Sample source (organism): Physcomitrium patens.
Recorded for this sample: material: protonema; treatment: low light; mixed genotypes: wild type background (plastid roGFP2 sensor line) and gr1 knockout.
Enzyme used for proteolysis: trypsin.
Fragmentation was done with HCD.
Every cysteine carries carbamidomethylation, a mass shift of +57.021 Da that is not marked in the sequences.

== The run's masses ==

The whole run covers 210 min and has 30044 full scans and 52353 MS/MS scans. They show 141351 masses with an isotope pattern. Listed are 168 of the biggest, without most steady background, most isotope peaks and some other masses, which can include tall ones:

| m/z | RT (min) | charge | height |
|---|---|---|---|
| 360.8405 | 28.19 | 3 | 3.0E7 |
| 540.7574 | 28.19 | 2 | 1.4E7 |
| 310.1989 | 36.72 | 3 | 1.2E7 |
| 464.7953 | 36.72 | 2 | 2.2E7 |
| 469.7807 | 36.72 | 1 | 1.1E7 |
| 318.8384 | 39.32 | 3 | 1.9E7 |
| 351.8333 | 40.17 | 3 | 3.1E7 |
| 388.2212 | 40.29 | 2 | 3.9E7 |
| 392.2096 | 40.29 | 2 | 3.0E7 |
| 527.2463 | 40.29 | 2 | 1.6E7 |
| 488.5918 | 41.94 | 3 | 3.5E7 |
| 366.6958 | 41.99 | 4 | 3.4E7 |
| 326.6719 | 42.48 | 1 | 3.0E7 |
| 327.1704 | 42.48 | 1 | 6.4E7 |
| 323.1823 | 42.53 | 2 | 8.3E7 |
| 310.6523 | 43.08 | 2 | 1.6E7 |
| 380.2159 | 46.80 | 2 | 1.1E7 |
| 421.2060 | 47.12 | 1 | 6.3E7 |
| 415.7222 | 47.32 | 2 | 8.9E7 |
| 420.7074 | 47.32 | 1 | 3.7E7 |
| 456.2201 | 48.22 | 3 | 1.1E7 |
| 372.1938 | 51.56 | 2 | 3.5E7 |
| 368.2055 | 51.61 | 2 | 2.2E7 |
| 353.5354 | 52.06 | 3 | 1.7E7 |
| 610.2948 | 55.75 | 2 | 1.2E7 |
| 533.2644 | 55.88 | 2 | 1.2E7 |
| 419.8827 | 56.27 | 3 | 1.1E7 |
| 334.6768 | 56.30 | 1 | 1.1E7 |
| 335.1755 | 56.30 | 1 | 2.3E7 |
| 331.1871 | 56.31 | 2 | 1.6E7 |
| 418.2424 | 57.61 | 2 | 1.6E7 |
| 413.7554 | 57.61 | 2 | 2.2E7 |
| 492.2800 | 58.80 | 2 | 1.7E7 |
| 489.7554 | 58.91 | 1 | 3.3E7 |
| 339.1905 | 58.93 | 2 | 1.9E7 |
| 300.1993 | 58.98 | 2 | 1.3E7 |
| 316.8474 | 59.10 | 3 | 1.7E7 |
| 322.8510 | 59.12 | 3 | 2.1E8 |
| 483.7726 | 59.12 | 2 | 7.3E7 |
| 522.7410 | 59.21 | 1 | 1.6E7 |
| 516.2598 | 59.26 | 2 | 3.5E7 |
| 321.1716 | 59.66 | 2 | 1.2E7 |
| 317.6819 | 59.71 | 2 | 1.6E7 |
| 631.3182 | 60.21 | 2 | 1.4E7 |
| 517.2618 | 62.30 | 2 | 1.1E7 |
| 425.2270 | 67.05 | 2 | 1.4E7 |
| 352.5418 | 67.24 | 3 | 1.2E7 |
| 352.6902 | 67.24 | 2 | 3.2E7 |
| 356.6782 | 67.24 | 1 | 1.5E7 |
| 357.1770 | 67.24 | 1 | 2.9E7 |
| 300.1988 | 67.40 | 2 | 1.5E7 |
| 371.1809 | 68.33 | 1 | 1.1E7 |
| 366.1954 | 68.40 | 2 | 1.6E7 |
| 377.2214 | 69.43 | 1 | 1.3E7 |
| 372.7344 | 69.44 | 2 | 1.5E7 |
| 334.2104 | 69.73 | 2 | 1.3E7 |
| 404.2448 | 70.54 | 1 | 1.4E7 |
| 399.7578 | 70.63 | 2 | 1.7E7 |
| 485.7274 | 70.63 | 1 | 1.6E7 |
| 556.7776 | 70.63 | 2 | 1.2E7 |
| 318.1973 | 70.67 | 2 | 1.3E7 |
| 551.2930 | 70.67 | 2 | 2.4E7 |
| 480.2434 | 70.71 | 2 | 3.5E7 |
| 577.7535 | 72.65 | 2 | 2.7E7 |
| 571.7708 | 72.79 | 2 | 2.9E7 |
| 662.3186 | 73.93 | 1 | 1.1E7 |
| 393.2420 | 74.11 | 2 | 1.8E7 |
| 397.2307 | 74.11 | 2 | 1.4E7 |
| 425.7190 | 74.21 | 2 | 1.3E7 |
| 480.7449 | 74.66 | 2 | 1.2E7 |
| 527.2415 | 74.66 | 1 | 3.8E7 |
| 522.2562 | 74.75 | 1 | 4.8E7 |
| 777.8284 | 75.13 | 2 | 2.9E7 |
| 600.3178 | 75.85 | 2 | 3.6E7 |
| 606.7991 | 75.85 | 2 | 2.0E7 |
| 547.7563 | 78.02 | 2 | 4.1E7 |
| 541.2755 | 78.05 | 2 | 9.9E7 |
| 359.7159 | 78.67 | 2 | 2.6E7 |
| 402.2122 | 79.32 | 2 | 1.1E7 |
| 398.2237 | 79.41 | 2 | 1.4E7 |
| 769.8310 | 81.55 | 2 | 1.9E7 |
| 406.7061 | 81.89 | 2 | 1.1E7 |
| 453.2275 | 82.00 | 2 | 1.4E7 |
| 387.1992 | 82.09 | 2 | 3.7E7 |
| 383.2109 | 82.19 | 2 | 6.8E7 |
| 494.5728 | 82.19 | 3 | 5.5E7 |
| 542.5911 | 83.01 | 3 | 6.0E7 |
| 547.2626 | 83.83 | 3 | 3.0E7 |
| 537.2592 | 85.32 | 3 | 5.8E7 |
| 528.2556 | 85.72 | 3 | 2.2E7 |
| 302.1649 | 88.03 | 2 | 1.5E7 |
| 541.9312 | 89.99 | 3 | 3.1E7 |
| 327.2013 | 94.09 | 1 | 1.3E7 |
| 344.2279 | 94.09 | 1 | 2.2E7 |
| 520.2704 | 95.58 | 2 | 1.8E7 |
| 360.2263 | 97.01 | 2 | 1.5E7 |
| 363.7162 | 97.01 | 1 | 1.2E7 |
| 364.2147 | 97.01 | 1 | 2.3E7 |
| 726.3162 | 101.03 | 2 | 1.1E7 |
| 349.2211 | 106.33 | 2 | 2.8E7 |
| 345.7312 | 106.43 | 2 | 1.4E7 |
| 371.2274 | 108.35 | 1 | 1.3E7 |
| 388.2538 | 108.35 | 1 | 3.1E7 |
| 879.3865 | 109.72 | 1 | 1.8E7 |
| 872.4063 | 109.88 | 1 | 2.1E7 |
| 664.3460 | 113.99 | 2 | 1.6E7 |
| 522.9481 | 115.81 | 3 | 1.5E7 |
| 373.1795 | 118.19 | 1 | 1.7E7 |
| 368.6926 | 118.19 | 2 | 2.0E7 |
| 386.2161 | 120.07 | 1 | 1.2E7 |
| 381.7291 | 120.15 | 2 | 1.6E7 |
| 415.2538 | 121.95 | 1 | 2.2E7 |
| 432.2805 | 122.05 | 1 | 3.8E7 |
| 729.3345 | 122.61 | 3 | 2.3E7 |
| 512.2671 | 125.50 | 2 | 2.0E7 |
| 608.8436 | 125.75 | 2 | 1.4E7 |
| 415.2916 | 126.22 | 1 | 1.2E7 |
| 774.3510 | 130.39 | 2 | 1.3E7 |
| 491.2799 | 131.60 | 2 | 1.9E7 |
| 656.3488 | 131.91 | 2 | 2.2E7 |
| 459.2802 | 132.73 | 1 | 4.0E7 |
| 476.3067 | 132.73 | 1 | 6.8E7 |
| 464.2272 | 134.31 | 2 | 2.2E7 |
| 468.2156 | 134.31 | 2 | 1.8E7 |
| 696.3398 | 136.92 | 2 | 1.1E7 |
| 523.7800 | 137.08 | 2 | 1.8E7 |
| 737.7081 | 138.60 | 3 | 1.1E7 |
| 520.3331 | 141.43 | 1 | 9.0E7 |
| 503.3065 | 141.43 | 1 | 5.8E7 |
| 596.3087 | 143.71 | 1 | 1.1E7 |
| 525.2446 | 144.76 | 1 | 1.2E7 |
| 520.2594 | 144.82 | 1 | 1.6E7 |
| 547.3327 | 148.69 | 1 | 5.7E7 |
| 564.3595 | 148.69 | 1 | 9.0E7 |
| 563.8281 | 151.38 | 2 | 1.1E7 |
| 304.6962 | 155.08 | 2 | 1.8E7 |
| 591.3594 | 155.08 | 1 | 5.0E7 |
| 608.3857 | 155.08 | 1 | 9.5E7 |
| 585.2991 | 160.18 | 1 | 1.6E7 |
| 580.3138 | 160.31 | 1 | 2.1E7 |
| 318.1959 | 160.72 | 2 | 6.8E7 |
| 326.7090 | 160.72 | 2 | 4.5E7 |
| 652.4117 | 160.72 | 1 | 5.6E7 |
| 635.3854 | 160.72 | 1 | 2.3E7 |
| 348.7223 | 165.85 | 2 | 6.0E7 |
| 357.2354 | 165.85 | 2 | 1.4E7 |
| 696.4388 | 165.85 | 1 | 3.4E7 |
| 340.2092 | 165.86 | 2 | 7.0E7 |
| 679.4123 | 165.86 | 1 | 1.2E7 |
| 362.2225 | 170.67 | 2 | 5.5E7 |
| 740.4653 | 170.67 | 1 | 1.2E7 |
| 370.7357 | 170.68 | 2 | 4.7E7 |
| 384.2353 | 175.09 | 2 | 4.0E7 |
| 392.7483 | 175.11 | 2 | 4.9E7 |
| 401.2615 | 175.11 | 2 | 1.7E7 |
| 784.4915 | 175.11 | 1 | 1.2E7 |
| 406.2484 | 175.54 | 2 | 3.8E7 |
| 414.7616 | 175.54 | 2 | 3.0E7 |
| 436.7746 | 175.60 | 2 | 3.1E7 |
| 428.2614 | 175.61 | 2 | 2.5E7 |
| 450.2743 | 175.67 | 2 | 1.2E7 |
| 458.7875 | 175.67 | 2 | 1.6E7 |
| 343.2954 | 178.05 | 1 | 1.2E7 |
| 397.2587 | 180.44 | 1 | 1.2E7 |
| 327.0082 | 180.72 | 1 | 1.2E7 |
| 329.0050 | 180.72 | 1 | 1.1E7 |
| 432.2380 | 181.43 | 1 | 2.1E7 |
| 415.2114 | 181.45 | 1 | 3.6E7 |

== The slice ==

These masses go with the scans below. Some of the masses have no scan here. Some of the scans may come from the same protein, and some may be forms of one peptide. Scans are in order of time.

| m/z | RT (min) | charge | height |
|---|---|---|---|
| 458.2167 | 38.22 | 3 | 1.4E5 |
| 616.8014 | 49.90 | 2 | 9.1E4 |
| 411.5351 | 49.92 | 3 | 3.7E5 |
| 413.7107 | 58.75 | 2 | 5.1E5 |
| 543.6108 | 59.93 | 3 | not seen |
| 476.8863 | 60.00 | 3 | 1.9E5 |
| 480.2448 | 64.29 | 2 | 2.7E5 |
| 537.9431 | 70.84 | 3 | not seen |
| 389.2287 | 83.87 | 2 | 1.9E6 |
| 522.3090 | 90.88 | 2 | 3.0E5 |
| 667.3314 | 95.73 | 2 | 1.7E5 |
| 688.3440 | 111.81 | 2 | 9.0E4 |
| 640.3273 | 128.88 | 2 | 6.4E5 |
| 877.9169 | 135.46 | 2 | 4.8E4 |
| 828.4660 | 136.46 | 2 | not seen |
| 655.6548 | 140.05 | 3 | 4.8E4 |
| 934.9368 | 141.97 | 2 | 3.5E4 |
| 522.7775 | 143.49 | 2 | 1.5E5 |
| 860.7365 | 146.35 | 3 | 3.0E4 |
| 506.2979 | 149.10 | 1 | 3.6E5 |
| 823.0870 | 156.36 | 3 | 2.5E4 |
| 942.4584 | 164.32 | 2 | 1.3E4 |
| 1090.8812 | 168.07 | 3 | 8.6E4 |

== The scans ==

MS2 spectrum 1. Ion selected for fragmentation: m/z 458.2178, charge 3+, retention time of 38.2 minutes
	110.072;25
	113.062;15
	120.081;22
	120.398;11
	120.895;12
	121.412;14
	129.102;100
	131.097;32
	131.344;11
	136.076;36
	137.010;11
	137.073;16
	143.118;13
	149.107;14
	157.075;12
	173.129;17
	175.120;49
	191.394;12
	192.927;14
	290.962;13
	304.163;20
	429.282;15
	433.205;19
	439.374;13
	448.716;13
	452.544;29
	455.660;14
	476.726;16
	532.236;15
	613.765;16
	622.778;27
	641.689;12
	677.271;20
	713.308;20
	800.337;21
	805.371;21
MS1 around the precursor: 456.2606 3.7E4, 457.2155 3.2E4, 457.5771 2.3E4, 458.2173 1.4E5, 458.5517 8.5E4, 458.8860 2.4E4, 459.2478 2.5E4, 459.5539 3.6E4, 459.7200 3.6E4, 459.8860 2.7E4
What each peak is: y1+ +R at 175.12, y2+ +E at 304.16, y3+ +E at 433.21, y5+ +DE at 677.27, y6+ +K at 805.37, y7++ +F at 476.73, y9++ +YE at 622.78, y8-H2O++ at 532.24, prec-NH3+++ at 452.54, Imm-F at 120.08, Imm-Y at 136.08
Proposed sequence: KYEFKDEEER (confidence 0.99)
From: Importin N-terminal domain-containing protein (LOC112292453, A0A7I4B0E6)

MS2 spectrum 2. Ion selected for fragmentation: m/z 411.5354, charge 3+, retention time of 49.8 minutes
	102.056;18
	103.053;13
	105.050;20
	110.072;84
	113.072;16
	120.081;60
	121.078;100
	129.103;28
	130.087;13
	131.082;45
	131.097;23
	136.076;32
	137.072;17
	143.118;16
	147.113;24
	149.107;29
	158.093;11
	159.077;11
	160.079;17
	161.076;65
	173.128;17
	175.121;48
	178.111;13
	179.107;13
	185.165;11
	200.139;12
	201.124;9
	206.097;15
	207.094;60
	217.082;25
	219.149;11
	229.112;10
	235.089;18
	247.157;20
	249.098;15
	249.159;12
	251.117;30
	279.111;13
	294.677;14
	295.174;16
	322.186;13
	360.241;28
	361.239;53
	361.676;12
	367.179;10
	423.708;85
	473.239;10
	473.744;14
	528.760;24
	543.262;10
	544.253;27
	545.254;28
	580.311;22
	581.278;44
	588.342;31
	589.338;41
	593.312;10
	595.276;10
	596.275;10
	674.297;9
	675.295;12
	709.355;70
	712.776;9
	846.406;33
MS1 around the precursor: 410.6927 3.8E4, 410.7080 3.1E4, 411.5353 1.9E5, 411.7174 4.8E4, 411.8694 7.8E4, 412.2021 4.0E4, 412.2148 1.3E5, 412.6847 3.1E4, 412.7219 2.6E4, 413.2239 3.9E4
What each peak is: y1+ +R at 175.12, y4+ +EIY at 580.31, y5+ +E at 709.36, y6+ +H at 846.41, y6++ at 423.71, y7++ +V at 473.24, y9++ +SE at 581.28, b2+ +AS at 159.08, y1-NH3+ at 158.09, y8-H2O++ at 528.76, a2+ at 131.08, Imm-E at 102.06, Imm-H at 110.07, Imm-Y at 136.08
Proposed sequence: ASEVHEEIYR (confidence 0.99)
From: Uncharacterized protein (LOC112291350, A0A2K1JH71)

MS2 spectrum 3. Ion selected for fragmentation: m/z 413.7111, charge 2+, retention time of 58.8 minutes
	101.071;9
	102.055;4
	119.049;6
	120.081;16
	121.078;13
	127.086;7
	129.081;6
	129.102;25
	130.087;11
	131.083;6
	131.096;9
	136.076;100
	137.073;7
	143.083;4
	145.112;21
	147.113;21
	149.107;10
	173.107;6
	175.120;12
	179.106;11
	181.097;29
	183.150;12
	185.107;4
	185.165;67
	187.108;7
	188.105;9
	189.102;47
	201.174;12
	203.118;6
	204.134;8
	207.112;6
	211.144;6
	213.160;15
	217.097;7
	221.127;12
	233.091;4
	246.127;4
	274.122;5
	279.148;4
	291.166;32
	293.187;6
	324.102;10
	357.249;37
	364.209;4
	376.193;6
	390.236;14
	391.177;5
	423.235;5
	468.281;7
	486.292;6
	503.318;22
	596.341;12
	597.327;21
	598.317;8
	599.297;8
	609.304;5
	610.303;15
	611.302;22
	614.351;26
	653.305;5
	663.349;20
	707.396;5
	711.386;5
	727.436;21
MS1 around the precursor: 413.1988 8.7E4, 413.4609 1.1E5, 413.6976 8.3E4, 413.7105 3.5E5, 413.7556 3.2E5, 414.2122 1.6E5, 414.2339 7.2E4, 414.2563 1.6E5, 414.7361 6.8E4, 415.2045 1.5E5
What each peak is: y1+ +K at 147.11, y2+ +G at 204.13, y3+ +S at 291.17, y4+ +V at 390.24, y5+ +L at 503.32, y6+ +C at 663.35, b2+ +YC at 324.10, y1-H2O+ at 129.10, y1-NH3+ at 130.09, y2-NH3+ at 187.11, y5-NH3+ at 486.29, Imm-Y at 136.08
Proposed sequence: YCLVSGK (confidence 0.99)
From: 3-oxoacyl-[acyl-carrier-protein] synthase I, chloroplastic (LOC112290697, A0A2K1JLB3)

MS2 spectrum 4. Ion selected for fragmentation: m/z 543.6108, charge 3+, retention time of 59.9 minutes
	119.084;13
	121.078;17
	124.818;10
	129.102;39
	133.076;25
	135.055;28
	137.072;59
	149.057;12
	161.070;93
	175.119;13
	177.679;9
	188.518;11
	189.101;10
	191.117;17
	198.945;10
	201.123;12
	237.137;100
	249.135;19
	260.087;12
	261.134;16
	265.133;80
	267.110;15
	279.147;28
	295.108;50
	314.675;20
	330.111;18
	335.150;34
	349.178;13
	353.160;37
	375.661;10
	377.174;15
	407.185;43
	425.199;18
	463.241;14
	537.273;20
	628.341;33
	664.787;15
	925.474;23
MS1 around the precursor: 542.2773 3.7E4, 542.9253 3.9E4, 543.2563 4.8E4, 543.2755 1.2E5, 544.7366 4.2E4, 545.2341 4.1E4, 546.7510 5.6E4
What each peak is: y1+ +R at 175.12, y5+ at 628.34, y5++ at 314.68, y8+ +PEA at 925.47, y8++ at 463.24, b3-NH3+ at 330.11, prec-H2O+++ at 537.27
Proposed sequence: QAM(ox)VEKPEAPEVQR with an M+1 precursor (confidence 0.60)
From: Rieske domain-containing protein (LOC112278671, A0A2K1L0G0), if the peptide is right

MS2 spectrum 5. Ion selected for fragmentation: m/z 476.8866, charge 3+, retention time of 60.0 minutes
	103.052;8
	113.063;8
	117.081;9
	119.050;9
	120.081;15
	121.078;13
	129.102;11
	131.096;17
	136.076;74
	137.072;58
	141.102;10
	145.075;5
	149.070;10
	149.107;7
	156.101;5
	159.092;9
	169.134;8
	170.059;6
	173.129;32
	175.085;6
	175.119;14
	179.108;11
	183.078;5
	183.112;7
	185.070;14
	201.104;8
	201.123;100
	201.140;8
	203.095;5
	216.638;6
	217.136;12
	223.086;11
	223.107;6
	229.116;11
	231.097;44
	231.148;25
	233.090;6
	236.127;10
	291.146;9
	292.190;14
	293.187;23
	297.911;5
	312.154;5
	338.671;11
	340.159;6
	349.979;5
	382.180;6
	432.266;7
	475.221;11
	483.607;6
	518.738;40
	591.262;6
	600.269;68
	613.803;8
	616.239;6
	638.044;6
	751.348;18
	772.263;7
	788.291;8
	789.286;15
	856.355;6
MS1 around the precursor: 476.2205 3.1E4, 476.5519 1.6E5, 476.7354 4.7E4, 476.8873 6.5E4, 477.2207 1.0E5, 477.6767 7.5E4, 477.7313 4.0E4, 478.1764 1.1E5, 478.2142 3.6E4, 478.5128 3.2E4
What each peak is: y1+ +R at 175.12, y3+ +TR at 432.27, y3++ at 216.64, y5++ +ED at 338.67, y8++ +SAD at 475.22, y9++ +S at 518.74, y10++ +Y at 600.27, b2+ +DI at 229.12, y10-H2O++ at 591.26, a2+ at 201.12, Imm-Y at 136.08
Proposed sequence: DIYSSADEDTRR with an M+1 precursor (confidence 0.99)
From: SGT1-like protein (LOC112275288, A0A2K1IN92)

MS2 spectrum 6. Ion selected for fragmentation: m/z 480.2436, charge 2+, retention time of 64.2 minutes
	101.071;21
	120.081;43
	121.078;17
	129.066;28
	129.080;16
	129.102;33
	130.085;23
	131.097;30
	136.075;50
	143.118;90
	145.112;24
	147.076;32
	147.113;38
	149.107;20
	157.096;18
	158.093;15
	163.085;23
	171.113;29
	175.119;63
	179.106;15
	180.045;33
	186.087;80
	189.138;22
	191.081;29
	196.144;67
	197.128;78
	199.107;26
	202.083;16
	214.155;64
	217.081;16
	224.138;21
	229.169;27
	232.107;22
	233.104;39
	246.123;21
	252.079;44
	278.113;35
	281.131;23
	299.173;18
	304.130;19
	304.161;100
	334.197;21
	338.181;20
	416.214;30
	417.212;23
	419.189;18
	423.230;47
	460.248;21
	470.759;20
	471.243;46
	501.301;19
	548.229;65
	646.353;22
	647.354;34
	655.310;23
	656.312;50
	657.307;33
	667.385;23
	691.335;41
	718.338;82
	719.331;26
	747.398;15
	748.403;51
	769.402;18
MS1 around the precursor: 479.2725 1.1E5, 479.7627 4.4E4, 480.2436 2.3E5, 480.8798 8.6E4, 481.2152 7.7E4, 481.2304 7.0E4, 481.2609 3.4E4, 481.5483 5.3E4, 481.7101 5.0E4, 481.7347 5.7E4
What each peak is: y1+ +R at 175.12, y2+ +E at 304.16, y3+ +D at 419.19, y4+ +E at 548.23, y6+ +GI at 718.34, y7++ +L at 416.21, b3+ +QLG at 299.17, y1-NH3+ at 158.09, b2-H2O+ at 224.14, a1+ at 101.07, a2+ at 214.16, prec-H2O++ at 471.24
Proposed sequence: QLGIEDER (confidence 0.99)
From: Uncharacterized protein (LOC112292938, A0A2K1JCE5)

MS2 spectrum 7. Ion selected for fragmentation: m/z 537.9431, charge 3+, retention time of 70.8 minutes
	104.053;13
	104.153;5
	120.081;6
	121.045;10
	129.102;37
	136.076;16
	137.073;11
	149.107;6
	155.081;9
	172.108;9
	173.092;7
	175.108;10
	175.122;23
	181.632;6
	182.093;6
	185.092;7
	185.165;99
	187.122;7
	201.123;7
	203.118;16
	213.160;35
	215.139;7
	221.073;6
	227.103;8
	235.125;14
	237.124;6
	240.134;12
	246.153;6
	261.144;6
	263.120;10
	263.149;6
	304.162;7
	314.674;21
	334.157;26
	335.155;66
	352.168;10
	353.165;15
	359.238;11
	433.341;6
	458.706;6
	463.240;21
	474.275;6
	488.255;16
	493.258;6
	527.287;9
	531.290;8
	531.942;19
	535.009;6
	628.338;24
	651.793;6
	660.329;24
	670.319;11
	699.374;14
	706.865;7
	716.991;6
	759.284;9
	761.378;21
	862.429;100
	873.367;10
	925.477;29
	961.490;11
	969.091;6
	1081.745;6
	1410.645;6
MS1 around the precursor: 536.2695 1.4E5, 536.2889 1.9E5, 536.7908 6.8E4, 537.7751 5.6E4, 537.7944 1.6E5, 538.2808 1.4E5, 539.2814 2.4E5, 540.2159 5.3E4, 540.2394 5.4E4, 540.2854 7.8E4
What each peak is: y1+ +R at 175.12, y4+ +EVQ at 531.29, y5+ +P at 628.34, y5++ at 314.67, y6+ +A at 699.37, y8+ +PE at 925.48, y8++ at 463.24, y9++ +K at 527.29, y12++ +MVE at 706.87, b2-H2O+ at 182.09, b6-NH3+ at 670.32, a2+ at 172.11, prec-H2O+++ at 531.94, internal MVEK at 488.26, Imm-M at 104.05
Proposed sequence: QAMVEKPEAPEVQR (confidence 0.99)
From: Rieske domain-containing protein (LOC112278671, A0A2K1L0G0)
Another precursor seems to contribute: IVTTGEDLAR (2+, m/z 537.79): b2+ at 213.16, y3+ at 359.24, y6+ at 660.33, y7+ at 761.38, y8+ at 862.43, y9+ at 961.49

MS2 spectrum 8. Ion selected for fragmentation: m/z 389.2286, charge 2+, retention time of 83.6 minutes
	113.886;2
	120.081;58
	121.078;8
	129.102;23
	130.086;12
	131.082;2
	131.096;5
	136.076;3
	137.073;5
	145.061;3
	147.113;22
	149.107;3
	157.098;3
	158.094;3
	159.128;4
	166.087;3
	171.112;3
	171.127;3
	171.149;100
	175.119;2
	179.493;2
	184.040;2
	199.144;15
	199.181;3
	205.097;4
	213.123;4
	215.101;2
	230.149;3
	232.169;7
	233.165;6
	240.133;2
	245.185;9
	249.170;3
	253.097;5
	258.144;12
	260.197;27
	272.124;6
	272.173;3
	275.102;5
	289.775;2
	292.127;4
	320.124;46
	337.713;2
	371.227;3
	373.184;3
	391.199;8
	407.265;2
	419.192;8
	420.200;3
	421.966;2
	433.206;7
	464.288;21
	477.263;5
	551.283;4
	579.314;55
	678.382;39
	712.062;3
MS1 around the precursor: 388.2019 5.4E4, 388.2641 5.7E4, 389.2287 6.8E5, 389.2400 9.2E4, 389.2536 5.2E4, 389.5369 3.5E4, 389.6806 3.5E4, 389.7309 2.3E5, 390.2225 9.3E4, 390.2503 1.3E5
What each peak is: y1+ +K at 147.11, y2+ +I at 260.20, y3+ +F at 407.27, y4+ +G at 464.29, y5+ +D at 579.31, y6+ +V at 678.38, b2+ +VV at 199.14, y1-H2O+ at 129.10, y1-NH3+ at 130.09, a2+ at 171.15, internal GF at 205.10, internal VD at 215.10, internal VDG at 272.12, internal DGF at 320.12, internal VDGF at 419.19, internal DGFI at 433.21, Imm-F at 120.08
Proposed sequence: VVDGFIK (confidence 0.99)
From: Uncharacterized protein (A0A7I4A875)

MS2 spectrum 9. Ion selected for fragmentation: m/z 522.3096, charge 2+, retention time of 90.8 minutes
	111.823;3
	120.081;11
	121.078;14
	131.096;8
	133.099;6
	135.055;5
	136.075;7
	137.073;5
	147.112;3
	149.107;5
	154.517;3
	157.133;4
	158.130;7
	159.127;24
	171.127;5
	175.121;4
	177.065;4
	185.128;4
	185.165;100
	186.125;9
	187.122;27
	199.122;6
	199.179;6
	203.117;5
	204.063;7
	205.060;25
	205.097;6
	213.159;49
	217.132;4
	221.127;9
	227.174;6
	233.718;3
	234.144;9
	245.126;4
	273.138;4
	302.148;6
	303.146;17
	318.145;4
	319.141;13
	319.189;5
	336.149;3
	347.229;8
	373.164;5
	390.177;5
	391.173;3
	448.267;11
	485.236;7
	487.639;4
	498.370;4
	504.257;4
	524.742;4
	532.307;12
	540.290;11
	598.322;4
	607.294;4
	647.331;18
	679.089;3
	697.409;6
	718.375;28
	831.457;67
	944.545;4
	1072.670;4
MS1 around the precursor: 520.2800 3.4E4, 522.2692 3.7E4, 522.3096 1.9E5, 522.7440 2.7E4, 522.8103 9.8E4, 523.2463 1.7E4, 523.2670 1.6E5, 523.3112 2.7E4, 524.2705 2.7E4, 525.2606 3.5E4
What each peak is: y1+ +K at 147.11, y2+ +S at 234.14, y3+ +L at 347.23, y5+ +GQ at 532.31, y6+ +D at 647.33, y7+ +A at 718.38, y8+ +L at 831.46, y9+ +I at 944.55, b2+ +VI at 213.16, a2+ at 185.17, internal LA-CO at 157.13, internal LA at 185.13, internal IL-CO at 199.18, internal IL at 227.17
Proposed sequence: VILADGQLSK (confidence 0.99)
From: Uncharacterized protein (LOC112291350, A0A2K1JH71)

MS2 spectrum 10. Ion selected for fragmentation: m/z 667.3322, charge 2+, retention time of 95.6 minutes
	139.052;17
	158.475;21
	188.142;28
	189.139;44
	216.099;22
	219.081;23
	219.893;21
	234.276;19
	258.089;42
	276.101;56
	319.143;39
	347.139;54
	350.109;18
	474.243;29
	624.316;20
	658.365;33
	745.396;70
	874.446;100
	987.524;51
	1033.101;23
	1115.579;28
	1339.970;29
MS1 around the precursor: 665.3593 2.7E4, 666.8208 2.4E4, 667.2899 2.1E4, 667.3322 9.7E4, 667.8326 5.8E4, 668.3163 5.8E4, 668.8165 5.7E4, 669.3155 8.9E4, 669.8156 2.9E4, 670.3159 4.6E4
What each peak is: y4+ at 474.24, y6+ +AI at 658.37, y7+ +S at 745.40, y8+ +E at 874.45, y9+ +I at 987.52, y11+ +GA at 1115.58, b2+ +MS at 219.08, b3+ +G at 276.10, b4+ +A at 347.14, b3-H2O+ at 258.09, a4+ at 319.14, internal SGA at 216.10
Proposed sequence: MSGAIESAINQGR (confidence 0.99)
From: Uncharacterized protein (LOC112291350, A0A2K1JH71)

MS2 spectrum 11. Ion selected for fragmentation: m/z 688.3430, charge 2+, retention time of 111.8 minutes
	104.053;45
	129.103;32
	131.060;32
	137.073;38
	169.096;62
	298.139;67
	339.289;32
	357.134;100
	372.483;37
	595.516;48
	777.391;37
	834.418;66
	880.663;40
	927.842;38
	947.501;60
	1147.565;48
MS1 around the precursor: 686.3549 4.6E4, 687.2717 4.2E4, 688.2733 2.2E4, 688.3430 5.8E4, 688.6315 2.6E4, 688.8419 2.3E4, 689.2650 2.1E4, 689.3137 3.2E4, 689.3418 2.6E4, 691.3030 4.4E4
What each peak is: y7+ at 777.39, y8+ +G at 834.42, y9+ +L at 947.50, y11+ +AE at 1147.57, y1-H2O+ at 129.10, internal PAE at 298.14, Imm-M at 104.05
Proposed sequence: MPAELGITTDEAK (confidence 0.90)
From: Uncharacterized protein (LOC112291350, A0A2K1JH71)

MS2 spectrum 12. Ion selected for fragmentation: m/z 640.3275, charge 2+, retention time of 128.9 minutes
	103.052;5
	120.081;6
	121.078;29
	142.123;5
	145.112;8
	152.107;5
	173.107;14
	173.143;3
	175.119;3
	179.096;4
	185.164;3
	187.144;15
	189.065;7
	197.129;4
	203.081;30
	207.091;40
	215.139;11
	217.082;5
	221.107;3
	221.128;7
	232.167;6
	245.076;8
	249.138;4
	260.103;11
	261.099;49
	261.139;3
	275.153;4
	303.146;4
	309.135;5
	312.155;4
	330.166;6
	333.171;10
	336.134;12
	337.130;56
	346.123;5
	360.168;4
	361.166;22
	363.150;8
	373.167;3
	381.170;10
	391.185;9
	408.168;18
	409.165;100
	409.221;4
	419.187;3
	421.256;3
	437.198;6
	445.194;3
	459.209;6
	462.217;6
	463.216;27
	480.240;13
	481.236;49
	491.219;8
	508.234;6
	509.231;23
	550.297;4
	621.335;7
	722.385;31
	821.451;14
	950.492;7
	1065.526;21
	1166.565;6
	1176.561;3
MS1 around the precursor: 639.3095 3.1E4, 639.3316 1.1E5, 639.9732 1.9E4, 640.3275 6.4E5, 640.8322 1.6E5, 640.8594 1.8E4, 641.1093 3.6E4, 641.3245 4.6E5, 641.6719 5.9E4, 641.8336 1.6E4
What each peak is: y1+ +R at 175.12, y3+ +VF at 421.26, y4+ +E at 550.30, y5+ +A at 621.34, y6+ +T at 722.39, y7+ +V at 821.45, y8+ +E at 950.49, y9+ +D at 1065.53, y10+ +T at 1166.57, b2+ +LT at 215.14, b3+ +D at 330.17, b4+ +E at 459.21, b2-H2O+ at 197.13, b3-H2O+ at 312.16, a2+ at 187.14, Imm-F at 120.08
Proposed sequence: LTDEVTAEVFR (confidence 0.99)
From: Uncharacterized protein (LOC112291350, A0A2K1JH71)

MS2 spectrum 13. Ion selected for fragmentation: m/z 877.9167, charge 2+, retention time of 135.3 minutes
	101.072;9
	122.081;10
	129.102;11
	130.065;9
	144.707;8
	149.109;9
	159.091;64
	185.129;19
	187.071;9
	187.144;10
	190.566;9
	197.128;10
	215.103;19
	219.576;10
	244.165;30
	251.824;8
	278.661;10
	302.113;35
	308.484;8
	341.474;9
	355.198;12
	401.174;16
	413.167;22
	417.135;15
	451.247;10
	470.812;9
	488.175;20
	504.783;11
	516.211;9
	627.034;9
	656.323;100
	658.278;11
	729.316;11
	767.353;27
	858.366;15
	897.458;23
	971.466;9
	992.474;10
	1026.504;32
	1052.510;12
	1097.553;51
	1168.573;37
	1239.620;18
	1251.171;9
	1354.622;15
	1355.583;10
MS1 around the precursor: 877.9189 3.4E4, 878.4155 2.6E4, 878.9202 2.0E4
What each peak is: y2+ +PK at 244.17, y6+ at 656.32, y8+ +IQ at 897.46, y9+ +E at 1026.50, y10+ +A at 1097.55, y11+ +A at 1168.57, y12+ +A at 1239.62, y13+ +D at 1354.62, b2+ +VD at 215.10, b4+ +WD at 516.21, b6+ +AA at 658.28, b7+ +A at 729.32, b8+ +E at 858.37, b9+ +I at 971.47, y1-H2O+ at 129.10, y3-H2O+ at 355.20, y7-NH3+ at 767.35, internal DA at 187.07, internal DW at 302.11, internal PGEE at 413.17, internal DWDA at 488.18, Imm-Q at 101.07, Imm-W at 159.09
Proposed sequence: VDWDAAAEIQPGEEPK (confidence 0.99)
From: Uncharacterized protein (LOC112292938, A0A2K1JCE5)

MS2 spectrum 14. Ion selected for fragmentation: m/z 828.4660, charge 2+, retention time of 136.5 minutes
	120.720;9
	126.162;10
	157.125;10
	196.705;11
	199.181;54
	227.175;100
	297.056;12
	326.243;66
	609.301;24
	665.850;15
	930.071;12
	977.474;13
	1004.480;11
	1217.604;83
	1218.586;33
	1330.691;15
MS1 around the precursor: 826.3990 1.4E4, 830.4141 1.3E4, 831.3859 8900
What each peak is: y11+ at 1217.60, y11++ at 609.30, y12+ +L at 1330.69, y12++ at 665.85, b2+ +II at 227.18, b3+ +V at 326.24, a2+ at 199.18
Proposed sequence: IIVLPTNESSENLVK (confidence 0.60)
From: threonine--tRNA ligase (LOC112278747, A0A2K1L133), if the peptide is right

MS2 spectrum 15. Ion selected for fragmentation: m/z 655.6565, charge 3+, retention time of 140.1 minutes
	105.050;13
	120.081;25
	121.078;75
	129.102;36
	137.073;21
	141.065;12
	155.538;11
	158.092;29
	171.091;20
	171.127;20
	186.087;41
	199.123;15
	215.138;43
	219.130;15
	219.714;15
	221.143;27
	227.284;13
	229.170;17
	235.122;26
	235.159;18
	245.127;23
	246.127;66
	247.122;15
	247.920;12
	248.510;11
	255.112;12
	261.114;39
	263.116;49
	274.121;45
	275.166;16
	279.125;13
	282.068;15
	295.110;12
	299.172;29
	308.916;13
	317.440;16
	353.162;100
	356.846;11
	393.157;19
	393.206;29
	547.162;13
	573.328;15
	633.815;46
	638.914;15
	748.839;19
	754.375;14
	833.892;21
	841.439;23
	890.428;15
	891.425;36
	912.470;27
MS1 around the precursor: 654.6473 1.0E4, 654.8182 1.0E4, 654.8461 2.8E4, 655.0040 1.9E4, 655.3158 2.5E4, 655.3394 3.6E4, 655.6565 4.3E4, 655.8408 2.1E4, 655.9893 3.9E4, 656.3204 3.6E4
What each peak is: y5+ at 573.33, y7+ +MH at 841.44, y8+ +A at 912.47, y12++ at 633.82, y14++ +DD at 748.84, y16++ +GL at 833.89, y17++ +L at 890.43, b2+ +NA at 186.09, b3+ +L at 299.17, a2+ at 158.09, internal AAM at 274.12
Proposed sequence: NALGLDDPDAAAMHIEVGR (confidence 0.90)
From: Uncharacterized protein (LOC112291350, A0A2K1JH71)

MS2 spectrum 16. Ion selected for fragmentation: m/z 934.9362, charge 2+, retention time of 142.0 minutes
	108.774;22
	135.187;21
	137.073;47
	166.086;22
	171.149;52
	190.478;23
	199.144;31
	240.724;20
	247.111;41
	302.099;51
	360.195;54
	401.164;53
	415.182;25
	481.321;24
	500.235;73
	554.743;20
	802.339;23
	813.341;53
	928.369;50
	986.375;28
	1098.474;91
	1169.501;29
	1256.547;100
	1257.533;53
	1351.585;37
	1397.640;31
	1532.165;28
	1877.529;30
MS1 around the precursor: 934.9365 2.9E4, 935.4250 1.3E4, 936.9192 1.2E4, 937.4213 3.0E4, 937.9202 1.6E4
What each peak is: y7+ at 813.34, y8+ +D at 928.37, y10+ +GI at 1098.47, y11+ +A at 1169.50, y12+ +S at 1256.55, b2+ +VV at 199.14, b5+ +DDA at 500.24, a2+ at 171.15, internal DDA at 302.10, internal VDDA at 401.16, internal DDAI at 415.18
Proposed sequence: VVDDAISAGIDGYDAEMK (confidence 0.90)
From: Uncharacterized protein (LOC112291350, A0A2K1JH71)

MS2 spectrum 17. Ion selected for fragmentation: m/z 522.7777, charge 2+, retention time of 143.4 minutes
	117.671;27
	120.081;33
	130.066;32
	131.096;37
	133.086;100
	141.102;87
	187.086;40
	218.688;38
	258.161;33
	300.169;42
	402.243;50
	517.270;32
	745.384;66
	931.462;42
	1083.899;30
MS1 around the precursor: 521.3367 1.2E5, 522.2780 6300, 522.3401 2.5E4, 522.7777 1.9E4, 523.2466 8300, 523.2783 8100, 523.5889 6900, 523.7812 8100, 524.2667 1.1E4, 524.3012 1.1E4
What each peak is: y3+ +LNR at 402.24, y4+ +D at 517.27, y6+ +DL at 745.38, y7+ +W at 931.46, b2+ +LW at 300.17
Proposed sequence: LWDLDLNR (confidence 0.99)
From: EndoU domain-containing protein (LOC112291561, A0A2K1JI12)

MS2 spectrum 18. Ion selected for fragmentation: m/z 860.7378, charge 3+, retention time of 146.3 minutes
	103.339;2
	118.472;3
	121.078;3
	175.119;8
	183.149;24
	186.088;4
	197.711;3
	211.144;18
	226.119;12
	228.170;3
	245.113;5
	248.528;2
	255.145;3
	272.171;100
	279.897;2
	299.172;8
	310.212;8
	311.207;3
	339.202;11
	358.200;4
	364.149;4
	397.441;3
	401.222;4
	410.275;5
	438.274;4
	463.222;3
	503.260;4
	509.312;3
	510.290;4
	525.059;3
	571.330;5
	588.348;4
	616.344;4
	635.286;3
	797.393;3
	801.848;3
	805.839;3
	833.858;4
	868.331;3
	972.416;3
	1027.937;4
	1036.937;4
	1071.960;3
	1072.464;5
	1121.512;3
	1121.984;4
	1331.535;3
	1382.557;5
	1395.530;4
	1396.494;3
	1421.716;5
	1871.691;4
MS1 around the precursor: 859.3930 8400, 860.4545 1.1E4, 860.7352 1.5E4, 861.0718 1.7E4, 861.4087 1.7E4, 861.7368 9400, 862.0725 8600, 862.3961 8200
What each peak is: y1+ +R at 175.12, y2+ +P at 272.17, y5+ +M(ox)TD at 635.29, y11+ at 1382.56, y15++ at 833.86, y19++ at 1071.96, y20++ +V at 1121.51, b3+ +GAP at 226.12, b4+ +I at 339.20, b5+ +V at 438.27, b6+ +A at 509.31, y2-NH3+ at 255.15, y18-NH3++ at 1027.94, a4+ at 311.21, internal PI-CO at 183.15, internal GGA at 186.09, internal PI at 211.14, internal LGGA at 299.17, internal PIV at 310.21, internal AEY at 364.15, internal VAEY at 463.22, y19++ M+1 at 1072.46
Proposed sequence: GAPIVAEYLGGAVTCDAYHM(ox)TDPR (confidence 0.90)
From: 3-oxoacyl-[acyl-carrier-protein] synthase I, chloroplastic (LOC112290697, A0A2K1JLB3)

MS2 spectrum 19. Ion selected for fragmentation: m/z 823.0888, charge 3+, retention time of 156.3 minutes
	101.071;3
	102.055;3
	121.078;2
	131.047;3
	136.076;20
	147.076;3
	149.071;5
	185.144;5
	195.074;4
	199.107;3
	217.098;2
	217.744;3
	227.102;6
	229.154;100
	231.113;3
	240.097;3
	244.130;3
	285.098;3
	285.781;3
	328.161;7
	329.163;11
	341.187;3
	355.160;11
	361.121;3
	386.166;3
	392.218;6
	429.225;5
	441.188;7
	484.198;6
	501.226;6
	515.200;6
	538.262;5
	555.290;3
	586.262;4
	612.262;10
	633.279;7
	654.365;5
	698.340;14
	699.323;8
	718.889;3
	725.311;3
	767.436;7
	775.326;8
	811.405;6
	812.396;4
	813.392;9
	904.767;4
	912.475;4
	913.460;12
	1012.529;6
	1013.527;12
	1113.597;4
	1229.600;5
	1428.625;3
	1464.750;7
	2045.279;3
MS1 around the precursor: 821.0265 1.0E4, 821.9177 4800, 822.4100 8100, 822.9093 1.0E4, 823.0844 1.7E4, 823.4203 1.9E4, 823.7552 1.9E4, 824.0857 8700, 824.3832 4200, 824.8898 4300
What each peak is: y14++ at 813.39, y16++ +SL at 913.46, b2+ +TP at 199.11, b11+ at 1113.60, b17++ at 912.48, Imm-E at 102.06
Proposed sequence: TPTARNSLKGSGFLFM(ox)VAHMER with an M+1 precursor (confidence 0.55)
From: EF-hand domain-containing protein (LOC112287868, A0A7I4A1M5), if the peptide is right

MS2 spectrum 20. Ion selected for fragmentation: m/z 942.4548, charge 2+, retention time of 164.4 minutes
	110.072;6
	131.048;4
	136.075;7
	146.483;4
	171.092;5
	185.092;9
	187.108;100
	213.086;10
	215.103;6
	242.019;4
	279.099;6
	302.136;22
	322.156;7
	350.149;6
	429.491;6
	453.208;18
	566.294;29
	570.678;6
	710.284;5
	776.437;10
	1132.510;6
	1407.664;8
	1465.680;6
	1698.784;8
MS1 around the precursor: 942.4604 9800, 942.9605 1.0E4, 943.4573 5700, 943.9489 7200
What each peak is: y2+ +PA at 187.11, y3+ +D at 302.14, b4+ at 453.21, b5+ +I at 566.29, b7+ +PI at 776.44, b13-H2O+ at 1465.68, internal DP-CO at 185.09, internal DP at 213.09, internal DV at 215.10, internal YD at 279.10, Imm-H at 110.07, Imm-Y at 136.08
Proposed sequence: DSIHIPIYDVDQSVDPA (confidence 0.90)
From: Rhodanese domain-containing protein (LOC112283458, A9RKM5)

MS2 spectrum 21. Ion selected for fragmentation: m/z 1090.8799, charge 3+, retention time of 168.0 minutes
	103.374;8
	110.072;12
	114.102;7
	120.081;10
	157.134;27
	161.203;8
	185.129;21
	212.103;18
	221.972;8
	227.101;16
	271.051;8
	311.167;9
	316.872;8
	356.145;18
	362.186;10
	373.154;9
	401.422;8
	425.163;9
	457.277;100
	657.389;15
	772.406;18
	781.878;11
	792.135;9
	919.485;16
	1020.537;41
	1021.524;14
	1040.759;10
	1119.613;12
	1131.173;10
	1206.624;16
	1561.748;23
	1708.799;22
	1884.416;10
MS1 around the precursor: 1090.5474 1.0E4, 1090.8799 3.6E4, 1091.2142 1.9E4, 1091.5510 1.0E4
What each peak is: y4+ at 457.28, y6+ +TV at 657.39, y7+ +D at 772.41, y8+ +F at 919.49, y9+ +T at 1020.54, y10+ +V at 1119.61, y11+ +S at 1206.62, y14+ +PEE at 1561.75, b2+ +AI at 185.13, a2+ at 157.13, internal NP at 212.10, internal PE at 227.10, internal PEE at 356.15, Imm-H at 110.07, Imm-F at 120.08
Proposed sequence: AIETGWLHPSINQFNPEESVTFDTVPNVK with an M+1 precursor (confidence 0.55); alternatively AIQTGWLHPSIN(deam)QFNPEESVTFDTVPNVK with an M+1 precursor (confidence 0.10); alternatively AIQTGWLHPSINQFN(deam)PEESVTFDTVPNVK with an M+1 precursor (confidence 0.10); alternatively AIQTGWLHPSINQFNPEESVTFDTVPNVK with an M+2 precursor (confidence 0.05)
From: 3-oxoacyl-[acyl-carrier-protein] synthase I, chloroplastic (LOC112290697, A0A2K1JLB3) (or a close relative), if the peptide is right

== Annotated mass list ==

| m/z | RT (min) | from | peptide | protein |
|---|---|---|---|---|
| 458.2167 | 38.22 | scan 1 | KYEFKDEEER | Importin N-terminal domain-containing protein (A0A7I4B0E6) |
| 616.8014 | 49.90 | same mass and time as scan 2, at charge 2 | ASEVHEEIYR | Uncharacterized protein (A0A2K1JH71) |
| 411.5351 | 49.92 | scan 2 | ASEVHEEIYR | Uncharacterized protein (A0A2K1JH71) |
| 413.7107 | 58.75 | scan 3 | YCLVSGK | 3-oxoacyl-[acyl-carrier-protein] synthase I, chloroplastic (A0A2K1JLB3) |
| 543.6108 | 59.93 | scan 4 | QAM(ox)VEKPEAPEVQR with an M+1 precursor (uncertain) | Rieske domain-containing protein (A0A2K1L0G0), if the peptide is right |
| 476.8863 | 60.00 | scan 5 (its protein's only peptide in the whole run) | DIYSSADEDTRR with an M+1 precursor | SGT1-like protein (A0A2K1IN92) (rests on one peptide) |
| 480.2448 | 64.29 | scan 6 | QLGIEDER | Uncharacterized protein (A0A2K1JCE5) |
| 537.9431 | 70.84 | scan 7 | QAMVEKPEAPEVQR | Rieske domain-containing protein (A0A2K1L0G0) |
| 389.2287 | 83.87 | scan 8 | VVDGFIK | Uncharacterized protein (A0A7I4A875) |
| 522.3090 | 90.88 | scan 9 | VILADGQLSK | Uncharacterized protein (A0A2K1JH71) |
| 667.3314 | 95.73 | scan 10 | MSGAIESAINQGR | Uncharacterized protein (A0A2K1JH71) |
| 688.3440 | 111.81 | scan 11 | MPAELGITTDEAK | Uncharacterized protein (A0A2K1JH71) |
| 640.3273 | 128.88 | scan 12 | LTDEVTAEVFR | Uncharacterized protein (A0A2K1JH71) |
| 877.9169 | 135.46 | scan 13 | VDWDAAAEIQPGEEPK | Uncharacterized protein (A0A2K1JCE5) |
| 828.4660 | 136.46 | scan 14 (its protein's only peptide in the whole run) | IIVLPTNESSENLVK (uncertain) | threonine--tRNA ligase (A0A2K1L133), if the peptide is right (rests on one peptide) |
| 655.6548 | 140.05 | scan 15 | NALGLDDPDAAAMHIEVGR | Uncharacterized protein (A0A2K1JH71) |
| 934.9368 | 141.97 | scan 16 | VVDDAISAGIDGYDAEMK | Uncharacterized protein (A0A2K1JH71) |
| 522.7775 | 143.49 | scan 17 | LWDLDLNR | EndoU domain-containing protein (A0A2K1JI12) |
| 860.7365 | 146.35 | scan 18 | GAPIVAEYLGGAVTCDAYHM(ox)TDPR | 3-oxoacyl-[acyl-carrier-protein] synthase I, chloroplastic (A0A2K1JLB3) |
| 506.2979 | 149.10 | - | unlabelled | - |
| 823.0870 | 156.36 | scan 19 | TPTARNSLKGSGFLFM(ox)VAHMER with an M+1 precursor (uncertain) | EF-hand domain-containing protein (A0A7I4A1M5), if the peptide is right |
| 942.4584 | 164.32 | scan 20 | DSIHIPIYDVDQSVDPA | Rhodanese domain-containing protein (A9RKM5) |
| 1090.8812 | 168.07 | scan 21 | AIETGWLHPSINQFNPEESVTFDTVPNVK with an M+1 precursor (uncertain) | 3-oxoacyl-[acyl-carrier-protein] synthase I, chloroplastic (A0A2K1JLB3) (or a close relative), if the peptide is right |

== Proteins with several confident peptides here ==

- Scans 2, 9, 10, 11, 12, 15 and 16: 7 peptides of Uncharacterized protein (LOC112291350, A0A2K1JH71). These scans cover residues 232-250, 344-354, 521-530, 579-596, 801-810, 842-854 and 907-919 of its 1030 residues.
- Scans 3 and 18: 2 peptides of 3-oxoacyl-[acyl-carrier-protein] synthase I, chloroplastic (LOC112290697, A0A2K1JLB3). These scans cover residues 132-138 and 309-332 of its 471 residues. Scan 21 may belong here too.
- Scans 6 and 13: 2 peptides of Uncharacterized protein (LOC112292938, A0A2K1JCE5). These scans cover residues 171-178 and 250-265 of its 304 residues.